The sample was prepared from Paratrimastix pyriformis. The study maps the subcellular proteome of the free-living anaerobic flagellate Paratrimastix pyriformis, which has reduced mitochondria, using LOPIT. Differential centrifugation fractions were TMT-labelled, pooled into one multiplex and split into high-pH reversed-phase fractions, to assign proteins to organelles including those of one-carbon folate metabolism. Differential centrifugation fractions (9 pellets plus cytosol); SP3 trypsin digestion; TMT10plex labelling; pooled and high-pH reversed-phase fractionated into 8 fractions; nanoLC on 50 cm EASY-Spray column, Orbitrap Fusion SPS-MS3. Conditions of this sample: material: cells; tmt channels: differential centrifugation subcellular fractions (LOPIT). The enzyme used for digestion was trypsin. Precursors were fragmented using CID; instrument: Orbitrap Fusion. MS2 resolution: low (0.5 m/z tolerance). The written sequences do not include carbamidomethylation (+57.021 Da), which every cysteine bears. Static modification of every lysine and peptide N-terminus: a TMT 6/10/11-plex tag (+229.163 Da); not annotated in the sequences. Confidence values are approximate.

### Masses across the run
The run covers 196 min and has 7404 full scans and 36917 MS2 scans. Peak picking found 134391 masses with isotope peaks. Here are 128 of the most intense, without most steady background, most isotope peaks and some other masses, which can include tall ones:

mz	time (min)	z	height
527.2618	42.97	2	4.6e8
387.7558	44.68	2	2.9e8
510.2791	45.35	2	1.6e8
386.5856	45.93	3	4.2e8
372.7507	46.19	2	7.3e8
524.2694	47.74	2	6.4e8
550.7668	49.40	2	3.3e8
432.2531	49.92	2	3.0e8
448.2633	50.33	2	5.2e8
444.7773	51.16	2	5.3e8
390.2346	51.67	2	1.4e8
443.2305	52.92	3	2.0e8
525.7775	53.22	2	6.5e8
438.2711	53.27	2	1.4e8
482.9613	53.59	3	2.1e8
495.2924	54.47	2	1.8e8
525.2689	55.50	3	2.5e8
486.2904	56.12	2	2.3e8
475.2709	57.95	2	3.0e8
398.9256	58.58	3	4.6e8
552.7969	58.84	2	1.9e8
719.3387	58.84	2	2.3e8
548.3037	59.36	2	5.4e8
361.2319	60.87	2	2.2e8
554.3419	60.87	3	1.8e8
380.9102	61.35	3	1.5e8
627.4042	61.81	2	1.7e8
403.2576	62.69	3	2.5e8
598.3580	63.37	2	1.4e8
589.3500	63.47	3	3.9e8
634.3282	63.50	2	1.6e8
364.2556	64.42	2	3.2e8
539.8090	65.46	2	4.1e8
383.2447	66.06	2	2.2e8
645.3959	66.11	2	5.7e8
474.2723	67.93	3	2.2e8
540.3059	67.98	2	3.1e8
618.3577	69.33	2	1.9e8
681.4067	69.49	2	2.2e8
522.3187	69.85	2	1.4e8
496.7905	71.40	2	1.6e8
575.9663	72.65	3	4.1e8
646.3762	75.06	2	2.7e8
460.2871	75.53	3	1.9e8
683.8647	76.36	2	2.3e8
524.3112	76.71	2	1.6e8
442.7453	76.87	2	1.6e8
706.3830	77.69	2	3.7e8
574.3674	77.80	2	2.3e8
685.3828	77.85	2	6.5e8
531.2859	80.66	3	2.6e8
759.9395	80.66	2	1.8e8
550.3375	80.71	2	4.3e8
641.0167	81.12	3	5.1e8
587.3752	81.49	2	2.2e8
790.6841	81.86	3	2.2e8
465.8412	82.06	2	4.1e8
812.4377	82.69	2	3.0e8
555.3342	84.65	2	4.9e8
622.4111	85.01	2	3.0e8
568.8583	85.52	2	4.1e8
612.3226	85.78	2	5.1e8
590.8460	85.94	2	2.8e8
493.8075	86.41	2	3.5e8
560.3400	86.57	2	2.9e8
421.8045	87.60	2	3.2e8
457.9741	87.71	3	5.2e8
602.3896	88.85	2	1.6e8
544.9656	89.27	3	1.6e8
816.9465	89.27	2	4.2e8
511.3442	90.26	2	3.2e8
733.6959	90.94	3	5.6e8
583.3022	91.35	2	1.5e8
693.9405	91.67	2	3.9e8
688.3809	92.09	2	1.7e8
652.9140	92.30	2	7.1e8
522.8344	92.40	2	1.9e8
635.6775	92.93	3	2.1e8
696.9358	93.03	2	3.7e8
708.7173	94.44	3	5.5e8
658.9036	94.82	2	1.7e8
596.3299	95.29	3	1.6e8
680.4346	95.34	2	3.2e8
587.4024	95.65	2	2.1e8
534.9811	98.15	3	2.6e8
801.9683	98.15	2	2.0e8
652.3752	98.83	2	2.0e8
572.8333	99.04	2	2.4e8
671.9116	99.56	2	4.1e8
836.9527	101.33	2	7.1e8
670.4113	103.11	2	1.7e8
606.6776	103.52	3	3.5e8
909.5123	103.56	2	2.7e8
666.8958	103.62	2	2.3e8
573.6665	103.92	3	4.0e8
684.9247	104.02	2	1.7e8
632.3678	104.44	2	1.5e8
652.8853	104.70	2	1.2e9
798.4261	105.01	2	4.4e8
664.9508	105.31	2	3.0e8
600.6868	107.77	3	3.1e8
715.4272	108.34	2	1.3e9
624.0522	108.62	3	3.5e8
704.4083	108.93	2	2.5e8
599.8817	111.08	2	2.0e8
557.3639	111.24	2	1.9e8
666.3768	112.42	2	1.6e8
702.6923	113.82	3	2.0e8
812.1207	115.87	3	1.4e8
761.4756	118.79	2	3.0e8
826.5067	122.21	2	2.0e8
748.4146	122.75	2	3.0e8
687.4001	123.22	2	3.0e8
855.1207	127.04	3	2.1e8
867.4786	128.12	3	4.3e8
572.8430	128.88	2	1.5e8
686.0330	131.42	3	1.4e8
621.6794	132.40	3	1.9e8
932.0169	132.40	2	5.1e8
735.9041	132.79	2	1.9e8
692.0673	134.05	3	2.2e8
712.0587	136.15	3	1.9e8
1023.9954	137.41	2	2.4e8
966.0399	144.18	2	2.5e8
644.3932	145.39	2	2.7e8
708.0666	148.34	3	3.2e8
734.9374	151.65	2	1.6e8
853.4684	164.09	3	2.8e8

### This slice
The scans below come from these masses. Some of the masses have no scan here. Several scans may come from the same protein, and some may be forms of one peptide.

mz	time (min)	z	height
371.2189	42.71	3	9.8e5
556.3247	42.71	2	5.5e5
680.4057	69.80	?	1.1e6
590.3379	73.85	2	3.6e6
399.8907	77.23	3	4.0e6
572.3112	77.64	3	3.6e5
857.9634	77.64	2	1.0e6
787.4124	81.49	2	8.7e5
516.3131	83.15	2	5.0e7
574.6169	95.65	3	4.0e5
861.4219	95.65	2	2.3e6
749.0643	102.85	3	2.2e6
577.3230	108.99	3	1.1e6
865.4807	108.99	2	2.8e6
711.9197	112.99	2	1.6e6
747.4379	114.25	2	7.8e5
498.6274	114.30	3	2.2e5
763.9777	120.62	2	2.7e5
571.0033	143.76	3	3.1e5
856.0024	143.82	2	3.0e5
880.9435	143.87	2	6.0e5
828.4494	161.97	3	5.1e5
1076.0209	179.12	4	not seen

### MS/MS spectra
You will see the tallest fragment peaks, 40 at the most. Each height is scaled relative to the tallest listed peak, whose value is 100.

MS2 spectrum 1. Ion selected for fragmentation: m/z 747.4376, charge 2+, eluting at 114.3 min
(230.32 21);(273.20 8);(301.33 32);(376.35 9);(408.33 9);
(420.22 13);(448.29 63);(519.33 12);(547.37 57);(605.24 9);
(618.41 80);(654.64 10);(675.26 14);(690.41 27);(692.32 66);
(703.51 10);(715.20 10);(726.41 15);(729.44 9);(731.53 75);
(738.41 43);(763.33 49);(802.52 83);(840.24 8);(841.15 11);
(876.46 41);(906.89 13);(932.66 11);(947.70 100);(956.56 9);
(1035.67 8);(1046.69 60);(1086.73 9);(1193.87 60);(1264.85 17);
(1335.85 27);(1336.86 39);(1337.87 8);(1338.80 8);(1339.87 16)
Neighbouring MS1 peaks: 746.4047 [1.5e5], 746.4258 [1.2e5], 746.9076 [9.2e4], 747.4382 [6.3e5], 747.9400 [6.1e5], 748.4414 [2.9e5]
Peak annotations:
a1	273.20
b1	301.33
a2	420.22
b2	448.29
a3	519.33
b3	547.37
b4	618.41
y6-NH3	675.26
y6	692.32
a5	703.51
b5	731.53
parent-H2O²⁺	738.41
y7	763.33
b6	802.52
y8	876.46
y9	947.70
b8	956.56
y10	1046.69
y11	1193.87
Candidate: AFVAIAPGYISR (99%)
Protein: dolichyl-diphosphooligosaccharide--protein glycotransferase (PAPYR_2101, A0ABQ8UQT7)

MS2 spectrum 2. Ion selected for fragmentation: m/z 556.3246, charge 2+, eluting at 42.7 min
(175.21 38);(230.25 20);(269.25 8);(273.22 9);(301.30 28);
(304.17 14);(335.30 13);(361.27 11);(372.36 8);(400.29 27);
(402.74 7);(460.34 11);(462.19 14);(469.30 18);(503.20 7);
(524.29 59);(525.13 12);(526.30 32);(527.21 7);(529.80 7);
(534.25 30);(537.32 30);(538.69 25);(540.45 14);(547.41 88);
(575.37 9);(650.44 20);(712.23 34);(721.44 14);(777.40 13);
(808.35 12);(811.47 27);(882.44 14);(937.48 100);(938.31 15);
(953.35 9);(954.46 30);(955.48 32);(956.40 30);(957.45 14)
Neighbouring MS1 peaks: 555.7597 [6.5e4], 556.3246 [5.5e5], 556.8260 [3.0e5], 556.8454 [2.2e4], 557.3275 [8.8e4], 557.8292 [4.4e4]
Peak annotations:
y1	175.21
a1	273.22
b1	301.30
b5²⁺	361.27
a2	372.36
b2	400.29
b6-H2O²⁺	402.74
y4	462.19
b7²⁺	469.30
b3	537.32
parent-H2O²⁺	547.41
y5	575.37
b4	650.44
y6	712.23
b5	721.44
y7	811.47
b7	937.48
b7 M+1	938.31
Candidate: AVHLATDR (99%)
Protein: non-specific serine/threonine protein kinase (PAPYR_11233, A0ABQ8U487)

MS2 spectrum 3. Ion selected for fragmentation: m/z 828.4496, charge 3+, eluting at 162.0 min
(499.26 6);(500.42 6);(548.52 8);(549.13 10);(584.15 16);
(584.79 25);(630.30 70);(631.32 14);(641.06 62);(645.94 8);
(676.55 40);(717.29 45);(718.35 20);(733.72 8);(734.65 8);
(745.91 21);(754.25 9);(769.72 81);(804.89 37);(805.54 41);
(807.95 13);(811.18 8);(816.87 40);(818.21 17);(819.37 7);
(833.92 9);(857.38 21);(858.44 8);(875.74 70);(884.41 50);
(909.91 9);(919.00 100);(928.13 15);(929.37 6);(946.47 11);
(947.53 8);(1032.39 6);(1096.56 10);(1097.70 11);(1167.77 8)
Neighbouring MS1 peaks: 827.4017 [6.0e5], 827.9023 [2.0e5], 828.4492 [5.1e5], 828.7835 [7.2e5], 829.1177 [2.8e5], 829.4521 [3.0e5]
Peak annotations:
b8²⁺	499.26
y5	630.30
y5 M+1	631.32
b11²⁺	641.06
b12²⁺	676.55
y6	717.29
y6 M+1	718.35
b13²⁺	733.72
b5	754.25
b14²⁺	769.72
b15²⁺	804.89
y7	818.21
y7 M+1	819.37
b16²⁺	833.92
y8-H2O	857.38
y8-H2O M+1	858.44
b17²⁺	884.41
y9	946.47
y9 M+1	947.53
b9	1096.56
b10	1167.77
Candidate: LQGLIGDAVALADAAGTSPETQR (90%)
Protein: DNA double-strand break repair Rad50 ATPase (PAPYR_7345, A0ABQ8UIM0)

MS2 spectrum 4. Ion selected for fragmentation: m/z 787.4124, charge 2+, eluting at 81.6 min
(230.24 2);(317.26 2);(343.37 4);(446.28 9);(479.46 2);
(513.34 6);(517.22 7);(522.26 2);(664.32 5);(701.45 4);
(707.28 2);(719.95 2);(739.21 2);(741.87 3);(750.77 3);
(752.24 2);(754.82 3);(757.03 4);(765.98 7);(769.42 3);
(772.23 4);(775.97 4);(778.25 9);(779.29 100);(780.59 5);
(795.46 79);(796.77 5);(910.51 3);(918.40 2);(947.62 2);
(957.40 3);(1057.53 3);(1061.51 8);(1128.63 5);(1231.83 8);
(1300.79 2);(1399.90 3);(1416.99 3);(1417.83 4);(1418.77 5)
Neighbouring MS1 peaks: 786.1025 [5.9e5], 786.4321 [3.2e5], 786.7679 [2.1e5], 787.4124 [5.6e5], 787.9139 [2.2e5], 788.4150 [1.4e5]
Peak annotations:
b1	317.26
b2	446.28
y5	513.34
b3	517.22
b4	664.32
parent-H2O²⁺	778.25
b5	779.29
y8	795.46
y9	910.51
y10	1057.53
b8	1061.51
y11	1128.63
b11	1300.79
Candidate: SEAFDPANPAAVR (99%)
Protein: Bisphosphoglycerate-independent phosphoglycerate mutase (PAPYR_3313, A0ABQ8UQJ3)

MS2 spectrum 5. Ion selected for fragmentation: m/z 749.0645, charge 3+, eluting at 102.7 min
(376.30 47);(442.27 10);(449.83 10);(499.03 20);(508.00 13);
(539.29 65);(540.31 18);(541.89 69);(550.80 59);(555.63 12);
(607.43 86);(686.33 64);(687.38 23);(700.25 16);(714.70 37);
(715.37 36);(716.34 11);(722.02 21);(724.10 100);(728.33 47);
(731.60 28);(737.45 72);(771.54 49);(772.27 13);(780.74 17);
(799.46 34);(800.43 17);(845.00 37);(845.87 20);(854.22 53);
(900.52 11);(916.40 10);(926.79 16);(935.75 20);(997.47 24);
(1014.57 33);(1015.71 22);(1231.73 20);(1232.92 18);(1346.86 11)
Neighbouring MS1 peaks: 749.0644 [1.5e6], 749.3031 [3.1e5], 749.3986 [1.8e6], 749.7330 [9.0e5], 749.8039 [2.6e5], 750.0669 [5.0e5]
Peak annotations:
y1	376.30
y6²⁺	508.00
y2	539.29
y2 M+1	540.31
b9-H2O²⁺	550.80
b10-H2O²⁺	607.43
y3	686.33
y3 M+1	687.38
b5	700.25
b12²⁺	724.10
b13-H2O²⁺	771.54
b13²⁺	780.74
y4	799.46
y4 M+1	800.43
b14-H2O²⁺	845.00
b14²⁺	854.22
y5	900.52
b7	916.40
b15²⁺	935.75
y6-NH3	997.47
y6	1014.57
y6 M+1	1015.71
b10	1231.73
b10 M+1	1232.92
Candidate: VDGQASETTLNTLM[Oxidation]YK (99%)
Protein: dolichyl-diphosphooligosaccharide--protein glycotransferase (PAPYR_2101, A0ABQ8UQT7)

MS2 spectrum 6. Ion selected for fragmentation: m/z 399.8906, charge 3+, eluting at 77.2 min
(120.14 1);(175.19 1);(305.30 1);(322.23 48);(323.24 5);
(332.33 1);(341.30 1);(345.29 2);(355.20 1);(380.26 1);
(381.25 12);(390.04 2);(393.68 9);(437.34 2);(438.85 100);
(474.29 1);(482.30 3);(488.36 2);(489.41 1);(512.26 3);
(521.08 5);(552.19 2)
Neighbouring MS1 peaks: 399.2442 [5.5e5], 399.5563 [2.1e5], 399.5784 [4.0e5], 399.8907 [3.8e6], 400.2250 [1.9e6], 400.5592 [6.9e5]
Peak annotations:
y2	322.23
b4²⁺	381.25
y3	437.34
b5²⁺	438.85
b2-NH3	482.30
b6²⁺	512.26
Candidate: RIFDDFR (99%)
Protein: dolichyl-diphosphooligosaccharide--protein glycotransferase (PAPYR_2101, A0ABQ8UQT7)

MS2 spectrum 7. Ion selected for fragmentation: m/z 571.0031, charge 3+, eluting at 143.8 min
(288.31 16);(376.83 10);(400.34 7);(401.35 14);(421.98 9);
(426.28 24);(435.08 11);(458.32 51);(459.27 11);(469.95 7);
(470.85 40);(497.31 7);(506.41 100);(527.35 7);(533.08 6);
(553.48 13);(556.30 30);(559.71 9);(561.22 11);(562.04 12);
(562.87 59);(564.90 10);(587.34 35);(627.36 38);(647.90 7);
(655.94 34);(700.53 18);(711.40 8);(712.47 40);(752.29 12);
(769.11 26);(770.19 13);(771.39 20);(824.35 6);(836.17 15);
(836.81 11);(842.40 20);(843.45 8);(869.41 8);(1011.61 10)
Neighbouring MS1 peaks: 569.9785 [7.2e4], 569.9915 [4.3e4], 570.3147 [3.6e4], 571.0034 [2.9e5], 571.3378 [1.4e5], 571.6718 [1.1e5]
Peak annotations:
y2	288.31
b2	400.34
y3	401.35
y8²⁺	421.98
b7-H2O²⁺	426.28
b7²⁺	435.08
y4	458.32
y4 M+1	459.27
b8²⁺	470.85
b3	497.31
b9²⁺	506.41
b10²⁺	562.87
y5	587.34
b11²⁺	627.36
b12²⁺	655.94
y6	700.53
b13²⁺	712.47
b6-H2O	752.29
b14²⁺	769.11
y7	771.39
y8-H2O	824.35
y8	842.40
y8 M+1	843.45
b7	869.41
b9	1011.61
Candidate: GLPEGSVAALEGLLR (99%)
Protein: DNA double-strand break repair Rad50 ATPase (PAPYR_7345, A0ABQ8UIM0)

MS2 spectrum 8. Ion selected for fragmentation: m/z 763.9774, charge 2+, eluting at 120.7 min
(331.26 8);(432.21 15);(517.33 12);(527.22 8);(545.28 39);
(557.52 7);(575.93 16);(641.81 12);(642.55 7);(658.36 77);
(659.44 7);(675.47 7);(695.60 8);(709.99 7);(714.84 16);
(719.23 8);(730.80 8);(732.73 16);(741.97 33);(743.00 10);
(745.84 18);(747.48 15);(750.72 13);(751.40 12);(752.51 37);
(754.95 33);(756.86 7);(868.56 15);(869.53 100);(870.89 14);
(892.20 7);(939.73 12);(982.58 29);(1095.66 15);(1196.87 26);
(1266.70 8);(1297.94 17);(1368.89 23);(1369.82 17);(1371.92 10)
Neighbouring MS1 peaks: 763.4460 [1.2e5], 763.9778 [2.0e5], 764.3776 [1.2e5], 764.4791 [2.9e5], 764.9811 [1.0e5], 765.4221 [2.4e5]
Peak annotations:
b1	331.26
b2	432.21
a3	517.33
b3-H2O	527.22
b3	545.28
b4	658.36
parent-H2O²⁺	754.95
b6	868.56
y8	869.53
b7	939.73
y9	982.58
y10	1095.66
y11	1196.87
Candidate: TTLLPLAQTALR (99%)
Protein: DNA double-strand break repair Rad50 ATPase (PAPYR_7345, A0ABQ8UIM0)

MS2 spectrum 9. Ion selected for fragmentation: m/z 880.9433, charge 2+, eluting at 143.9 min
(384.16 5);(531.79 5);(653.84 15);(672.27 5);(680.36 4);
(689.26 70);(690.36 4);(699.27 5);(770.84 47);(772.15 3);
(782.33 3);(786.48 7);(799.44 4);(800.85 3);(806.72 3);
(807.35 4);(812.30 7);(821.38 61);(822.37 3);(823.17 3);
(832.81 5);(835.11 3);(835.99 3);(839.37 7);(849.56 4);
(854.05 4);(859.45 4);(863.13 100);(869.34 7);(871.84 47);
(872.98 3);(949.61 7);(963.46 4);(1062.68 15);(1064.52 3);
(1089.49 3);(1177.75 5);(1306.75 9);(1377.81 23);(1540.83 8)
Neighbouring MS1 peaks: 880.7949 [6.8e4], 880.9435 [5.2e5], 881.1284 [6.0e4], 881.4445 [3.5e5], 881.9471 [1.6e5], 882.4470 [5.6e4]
Peak annotations:
y3	384.16
y6	699.27
b5	786.48
y7	812.30
parent-H2O²⁺	871.84
b6	949.61
b7	1062.68
y9	1089.49
b8	1177.75
b9	1306.75
b10	1377.81
b11	1540.83
Candidate: DITLNYIDEAYTT (99%)
Protein: dolichyl-diphosphooligosaccharide--protein glycotransferase (PAPYR_2101, A0ABQ8UQT7)

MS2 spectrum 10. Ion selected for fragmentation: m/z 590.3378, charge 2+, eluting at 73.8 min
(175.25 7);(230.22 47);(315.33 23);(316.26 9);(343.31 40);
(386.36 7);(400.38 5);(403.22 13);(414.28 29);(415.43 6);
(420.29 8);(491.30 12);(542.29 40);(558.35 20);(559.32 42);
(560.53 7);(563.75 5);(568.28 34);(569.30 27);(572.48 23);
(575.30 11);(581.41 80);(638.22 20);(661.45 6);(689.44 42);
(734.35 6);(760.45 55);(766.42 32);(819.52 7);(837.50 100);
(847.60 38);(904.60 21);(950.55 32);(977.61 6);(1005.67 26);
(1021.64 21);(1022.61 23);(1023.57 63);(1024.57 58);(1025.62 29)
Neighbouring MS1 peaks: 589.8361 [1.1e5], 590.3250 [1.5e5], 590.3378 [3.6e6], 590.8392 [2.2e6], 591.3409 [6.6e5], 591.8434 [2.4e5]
Peak annotations:
y1	175.25
a1	315.33
b1	343.31
a2	386.36
y4-NH3	403.22
b2	414.28
b2 M+1	415.43
y4	420.29
y5	491.30
b3	542.29
parent-H2O²⁺	581.41
y6	638.22
a4	661.45
b4	689.44
b5	760.45
y7	766.42
y8	837.50
b6	847.60
b7	904.60
a8	977.61
b8	1005.67
Candidate: LAQFASGTR (99%)
Protein: ethanolamine-phosphate cytidylyltransferase (PAPYR_1898, A0ABQ8URJ4)

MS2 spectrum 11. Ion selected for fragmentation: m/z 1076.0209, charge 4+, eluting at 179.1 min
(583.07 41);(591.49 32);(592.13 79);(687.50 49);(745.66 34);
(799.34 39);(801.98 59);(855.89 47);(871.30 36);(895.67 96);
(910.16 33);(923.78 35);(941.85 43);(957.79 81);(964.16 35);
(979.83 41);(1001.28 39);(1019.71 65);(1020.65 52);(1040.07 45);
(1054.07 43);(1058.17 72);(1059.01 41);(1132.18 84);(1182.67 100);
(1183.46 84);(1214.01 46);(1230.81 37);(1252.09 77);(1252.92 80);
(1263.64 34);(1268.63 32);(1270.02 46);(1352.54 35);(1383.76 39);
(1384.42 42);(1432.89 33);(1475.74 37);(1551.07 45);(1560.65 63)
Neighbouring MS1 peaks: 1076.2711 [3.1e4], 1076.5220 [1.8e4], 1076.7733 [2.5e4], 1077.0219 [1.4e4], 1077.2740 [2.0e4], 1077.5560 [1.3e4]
Peak annotations:
y11	1182.67
b23²⁺	1352.54
b28²⁺	1560.65
Candidate: WEPCTDPETGIASYELALGTVALGTDAAPFTYQGDAGAR (60%)
Protein: a variant or close relative of DNA double-strand break repair Rad50 ATPase (PAPYR_7345, A0ABQ8UIM0), if the peptide is right

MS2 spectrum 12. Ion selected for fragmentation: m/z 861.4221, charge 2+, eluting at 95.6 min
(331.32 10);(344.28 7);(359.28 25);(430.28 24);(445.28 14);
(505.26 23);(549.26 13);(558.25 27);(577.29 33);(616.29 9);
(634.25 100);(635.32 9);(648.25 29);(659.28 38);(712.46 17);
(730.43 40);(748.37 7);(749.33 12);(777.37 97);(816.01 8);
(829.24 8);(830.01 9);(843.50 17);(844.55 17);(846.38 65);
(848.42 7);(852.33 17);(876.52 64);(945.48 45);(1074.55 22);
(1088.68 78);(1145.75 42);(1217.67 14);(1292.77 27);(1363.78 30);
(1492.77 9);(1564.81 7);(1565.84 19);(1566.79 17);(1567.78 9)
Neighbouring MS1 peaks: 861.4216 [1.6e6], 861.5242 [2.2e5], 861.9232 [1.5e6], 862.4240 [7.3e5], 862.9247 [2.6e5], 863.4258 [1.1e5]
Peak annotations:
a1	331.32
b1	359.28
b2	430.28
y4	505.26
a3	549.26
b3	577.29
y5-H2O	616.29
y5	634.25
y5 M+1	635.32
b4	648.25
y6	749.33
b5	777.37
y7-NH3	829.24
y7	846.38
a6	848.42
parent-H2O²⁺	852.33
b6	876.52
y8	945.48
y9	1074.55
b8	1088.68
y10	1145.75
b9	1217.67
y11	1292.77
y12	1363.78
Candidate: EAFAEVPDECGLR (99%)
Protein: non-specific serine/threonine protein kinase (PAPYR_11233, A0ABQ8U487)

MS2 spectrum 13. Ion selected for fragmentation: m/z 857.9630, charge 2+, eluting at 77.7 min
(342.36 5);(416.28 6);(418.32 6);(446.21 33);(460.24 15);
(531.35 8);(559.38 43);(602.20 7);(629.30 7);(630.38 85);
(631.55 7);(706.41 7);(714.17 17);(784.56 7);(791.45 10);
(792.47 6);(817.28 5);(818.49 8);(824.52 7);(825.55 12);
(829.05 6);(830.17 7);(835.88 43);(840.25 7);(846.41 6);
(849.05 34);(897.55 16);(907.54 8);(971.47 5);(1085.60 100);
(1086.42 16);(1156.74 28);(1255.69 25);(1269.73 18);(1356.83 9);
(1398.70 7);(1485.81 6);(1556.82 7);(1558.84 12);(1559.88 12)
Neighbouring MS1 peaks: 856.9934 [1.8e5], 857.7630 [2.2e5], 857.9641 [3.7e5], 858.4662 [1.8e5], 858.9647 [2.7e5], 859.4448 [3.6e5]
Peak annotations:
y3-NH3	342.36
a2	418.32
b2	446.21
y4	460.24
a3	531.35
b3	559.38
b4	630.38
b4 M+1	631.55
b6	784.56
y7	818.49
parent-H2O²⁺	849.05
b7	897.55
y9-NH3	971.47
y10	1085.60
y10 M+1	1086.42
y11	1156.74
b10	1255.69
y12	1269.73
b11	1356.83
y13	1398.70
Candidate: SELAPGITQETPSR (99%)
Protein: Queuosine 5'-phosphate N-glycosylase/hydrolase (PAPYR_6548, A0ABQ8UF12)

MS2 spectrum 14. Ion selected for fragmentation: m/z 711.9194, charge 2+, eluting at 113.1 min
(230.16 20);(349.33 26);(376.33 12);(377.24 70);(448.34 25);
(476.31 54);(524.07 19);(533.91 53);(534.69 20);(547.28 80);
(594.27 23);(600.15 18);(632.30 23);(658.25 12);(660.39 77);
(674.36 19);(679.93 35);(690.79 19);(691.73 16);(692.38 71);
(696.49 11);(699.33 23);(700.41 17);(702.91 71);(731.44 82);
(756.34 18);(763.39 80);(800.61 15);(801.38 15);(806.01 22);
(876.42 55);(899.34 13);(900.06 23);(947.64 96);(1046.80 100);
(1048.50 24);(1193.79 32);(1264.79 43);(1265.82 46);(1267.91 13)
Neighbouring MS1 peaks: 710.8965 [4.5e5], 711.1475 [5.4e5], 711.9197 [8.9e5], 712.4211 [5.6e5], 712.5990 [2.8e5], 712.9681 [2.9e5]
Compared with scan 1, this peptide measures about 71.04 Da lighter. The peaks in common include scan 1's y6, y7, y8 and y9. Moved by the same mass: that scan's b2 to 377.24 (b1 here), b3 to 476.31 (b2 here), b4 to 547.28 (b3 here), b5 to 660.39 (b4 here), b6 to 731.44 (b5 here).
Peak annotations:
a1	349.33
b1	377.24
a2	448.34
b2	476.31
y10²⁺	524.07
b3	547.28
b4	660.39
y6-H2O	674.36
y6	692.38
parent-H2O²⁺	702.91
b5	731.44
y7	763.39
y8	876.42
y9	947.64
b8	1048.50
Candidate: FVAIAPGYISR (99%)
Protein: dolichyl-diphosphooligosaccharide--protein glycotransferase (PAPYR_2101, A0ABQ8UQT7)

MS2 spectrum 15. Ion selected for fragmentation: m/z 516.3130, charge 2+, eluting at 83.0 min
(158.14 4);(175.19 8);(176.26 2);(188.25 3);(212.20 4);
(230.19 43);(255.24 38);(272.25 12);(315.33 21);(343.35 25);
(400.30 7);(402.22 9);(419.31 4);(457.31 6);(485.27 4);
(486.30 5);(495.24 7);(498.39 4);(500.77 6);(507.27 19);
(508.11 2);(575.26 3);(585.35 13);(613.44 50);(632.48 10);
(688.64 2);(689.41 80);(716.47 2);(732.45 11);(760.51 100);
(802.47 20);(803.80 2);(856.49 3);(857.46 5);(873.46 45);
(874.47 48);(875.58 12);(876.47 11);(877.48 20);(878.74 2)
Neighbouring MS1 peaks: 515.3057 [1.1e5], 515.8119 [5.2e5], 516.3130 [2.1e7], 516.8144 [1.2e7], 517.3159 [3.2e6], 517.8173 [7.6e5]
Peak annotations:
y1-NH3	158.14
y1	175.19
y2-NH3	255.24
y2	272.25
a1	315.33
b1	343.35
b2	400.30
y3-NH3	402.22
y3	419.31
b3	457.31
a4	486.30
parent-H2O²⁺	507.27
y5	575.26
b5	613.44
y6	632.48
y7	689.41
b6	760.51
b7	857.46
Candidate: IGGGVFPR (99%)
Protein: dolichyl-diphosphooligosaccharide--protein glycotransferase (PAPYR_2101, A0ABQ8UQT7)

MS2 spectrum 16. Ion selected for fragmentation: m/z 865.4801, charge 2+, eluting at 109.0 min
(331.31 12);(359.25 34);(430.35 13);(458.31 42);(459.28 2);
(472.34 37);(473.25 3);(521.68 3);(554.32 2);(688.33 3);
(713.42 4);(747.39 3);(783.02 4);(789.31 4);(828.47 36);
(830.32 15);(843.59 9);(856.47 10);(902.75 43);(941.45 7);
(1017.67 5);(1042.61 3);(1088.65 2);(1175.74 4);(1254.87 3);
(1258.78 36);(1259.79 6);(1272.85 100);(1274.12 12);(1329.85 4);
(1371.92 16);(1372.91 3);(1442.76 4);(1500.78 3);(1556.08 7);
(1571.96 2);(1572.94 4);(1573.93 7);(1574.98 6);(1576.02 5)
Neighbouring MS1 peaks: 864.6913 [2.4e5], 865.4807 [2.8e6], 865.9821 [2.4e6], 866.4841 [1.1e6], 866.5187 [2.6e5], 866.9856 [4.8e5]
Peak annotations:
a1	331.31
b1	359.25
a2	430.35
b2	458.31
b2 M+1	459.28
y4	472.34
y4 M+1	473.25
y6	688.33
b5	713.42
b6	828.47
parent-H2O²⁺	856.47
y8	902.75
b7	941.45
y9	1017.67
b8	1042.61
y10	1088.65
y11	1175.74
y12-H2O	1254.87
b10	1258.78
b10 M+1	1259.79
y12	1272.85
b11	1329.85
y13	1371.92
y13 M+1	1372.91
b12	1442.76
b13	1556.08
Candidate: EVPSADLTTDAIIR (99%)
Protein: ethanolamine-phosphate cytidylyltransferase (PAPYR_1898, A0ABQ8URJ4)

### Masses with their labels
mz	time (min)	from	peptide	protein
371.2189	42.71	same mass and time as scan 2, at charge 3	AVHLATDR	non-specific serine/threonine protein kinase (A0ABQ8U487)
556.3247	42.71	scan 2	AVHLATDR	non-specific serine/threonine protein kinase (A0ABQ8U487)
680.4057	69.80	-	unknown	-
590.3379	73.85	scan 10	LAQFASGTR	ethanolamine-phosphate cytidylyltransferase (A0ABQ8URJ4)
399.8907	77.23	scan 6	RIFDDFR	dolichyl-diphosphooligosaccharide--protein glycotransferase (A0ABQ8UQT7)
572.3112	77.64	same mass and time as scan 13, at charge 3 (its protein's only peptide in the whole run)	SELAPGITQETPSR	Queuosine 5'-phosphate N-glycosylase/hydrolase (A0ABQ8UF12) (rests on one peptide)
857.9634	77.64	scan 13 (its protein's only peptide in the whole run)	SELAPGITQETPSR	Queuosine 5'-phosphate N-glycosylase/hydrolase (A0ABQ8UF12) (rests on one peptide)
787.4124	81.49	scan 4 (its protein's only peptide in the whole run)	SEAFDPANPAAVR	Bisphosphoglycerate-independent phosphoglycerate mutase (A0ABQ8UQJ3) (rests on one peptide)
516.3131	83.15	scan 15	IGGGVFPR	dolichyl-diphosphooligosaccharide--protein glycotransferase (A0ABQ8UQT7)
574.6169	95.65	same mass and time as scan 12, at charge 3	EAFAEVPDECGLR	non-specific serine/threonine protein kinase (A0ABQ8U487)
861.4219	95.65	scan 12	EAFAEVPDECGLR	non-specific serine/threonine protein kinase (A0ABQ8U487)
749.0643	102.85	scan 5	VDGQASETTLNTLM[Oxidation]YK	dolichyl-diphosphooligosaccharide--protein glycotransferase (A0ABQ8UQT7)
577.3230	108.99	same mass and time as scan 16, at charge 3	EVPSADLTTDAIIR	ethanolamine-phosphate cytidylyltransferase (A0ABQ8URJ4)
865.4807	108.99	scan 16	EVPSADLTTDAIIR	ethanolamine-phosphate cytidylyltransferase (A0ABQ8URJ4)
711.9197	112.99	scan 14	FVAIAPGYISR	dolichyl-diphosphooligosaccharide--protein glycotransferase (A0ABQ8UQT7)
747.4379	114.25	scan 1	AFVAIAPGYISR	dolichyl-diphosphooligosaccharide--protein glycotransferase (A0ABQ8UQT7)
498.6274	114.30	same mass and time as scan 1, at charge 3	AFVAIAPGYISR	dolichyl-diphosphooligosaccharide--protein glycotransferase (A0ABQ8UQT7)
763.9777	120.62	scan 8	TTLLPLAQTALR	DNA double-strand break repair Rad50 ATPase (A0ABQ8UIM0)
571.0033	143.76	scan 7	GLPEGSVAALEGLLR	DNA double-strand break repair Rad50 ATPase (A0ABQ8UIM0)
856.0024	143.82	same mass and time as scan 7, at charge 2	GLPEGSVAALEGLLR	DNA double-strand break repair Rad50 ATPase (A0ABQ8UIM0)
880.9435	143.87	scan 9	DITLNYIDEAYTT	dolichyl-diphosphooligosaccharide--protein glycotransferase (A0ABQ8UQT7)
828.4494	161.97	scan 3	LQGLIGDAVALADAAGTSPETQR	DNA double-strand break repair Rad50 ATPase (A0ABQ8UIM0)
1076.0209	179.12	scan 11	WEPCTDPETGIASYELALGTVALGTDAAPFTYQGDAGAR (uncertain)	a variant or close relative of DNA double-strand break repair Rad50 ATPase (A0ABQ8UIM0), if the peptide is right

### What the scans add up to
- Scans 1, 5, 6, 9, 14 and 15: 6 peptides of dolichyl-diphosphooligosaccharide--protein glycotransferase (PAPYR_2101, A0ABQ8UQT7). These scans cover residues 985-996, 1363-1369, 1465-1472, 1487-1502 and 1533-1545 of its 1561 residues.
- Scans 2 and 12: 2 peptides of non-specific serine/threonine protein kinase (PAPYR_11233, A0ABQ8U487). These scans cover residues 366-373 and 519-531 of its 761 residues.
- Scans 3, 7 and 8: 3 peptides of DNA double-strand break repair Rad50 ATPase (PAPYR_7345, A0ABQ8UIM0). These scans cover residues 3315-3329, 4315-4326 and 5126-5148 of its 7794 residues. Scan 11 may belong here too.
- Scans 10 and 16: 2 peptides of ethanolamine-phosphate cytidylyltransferase (PAPYR_1898, A0ABQ8URJ4). These scans cover residues 192-200 and 349-362 of its 414 residues.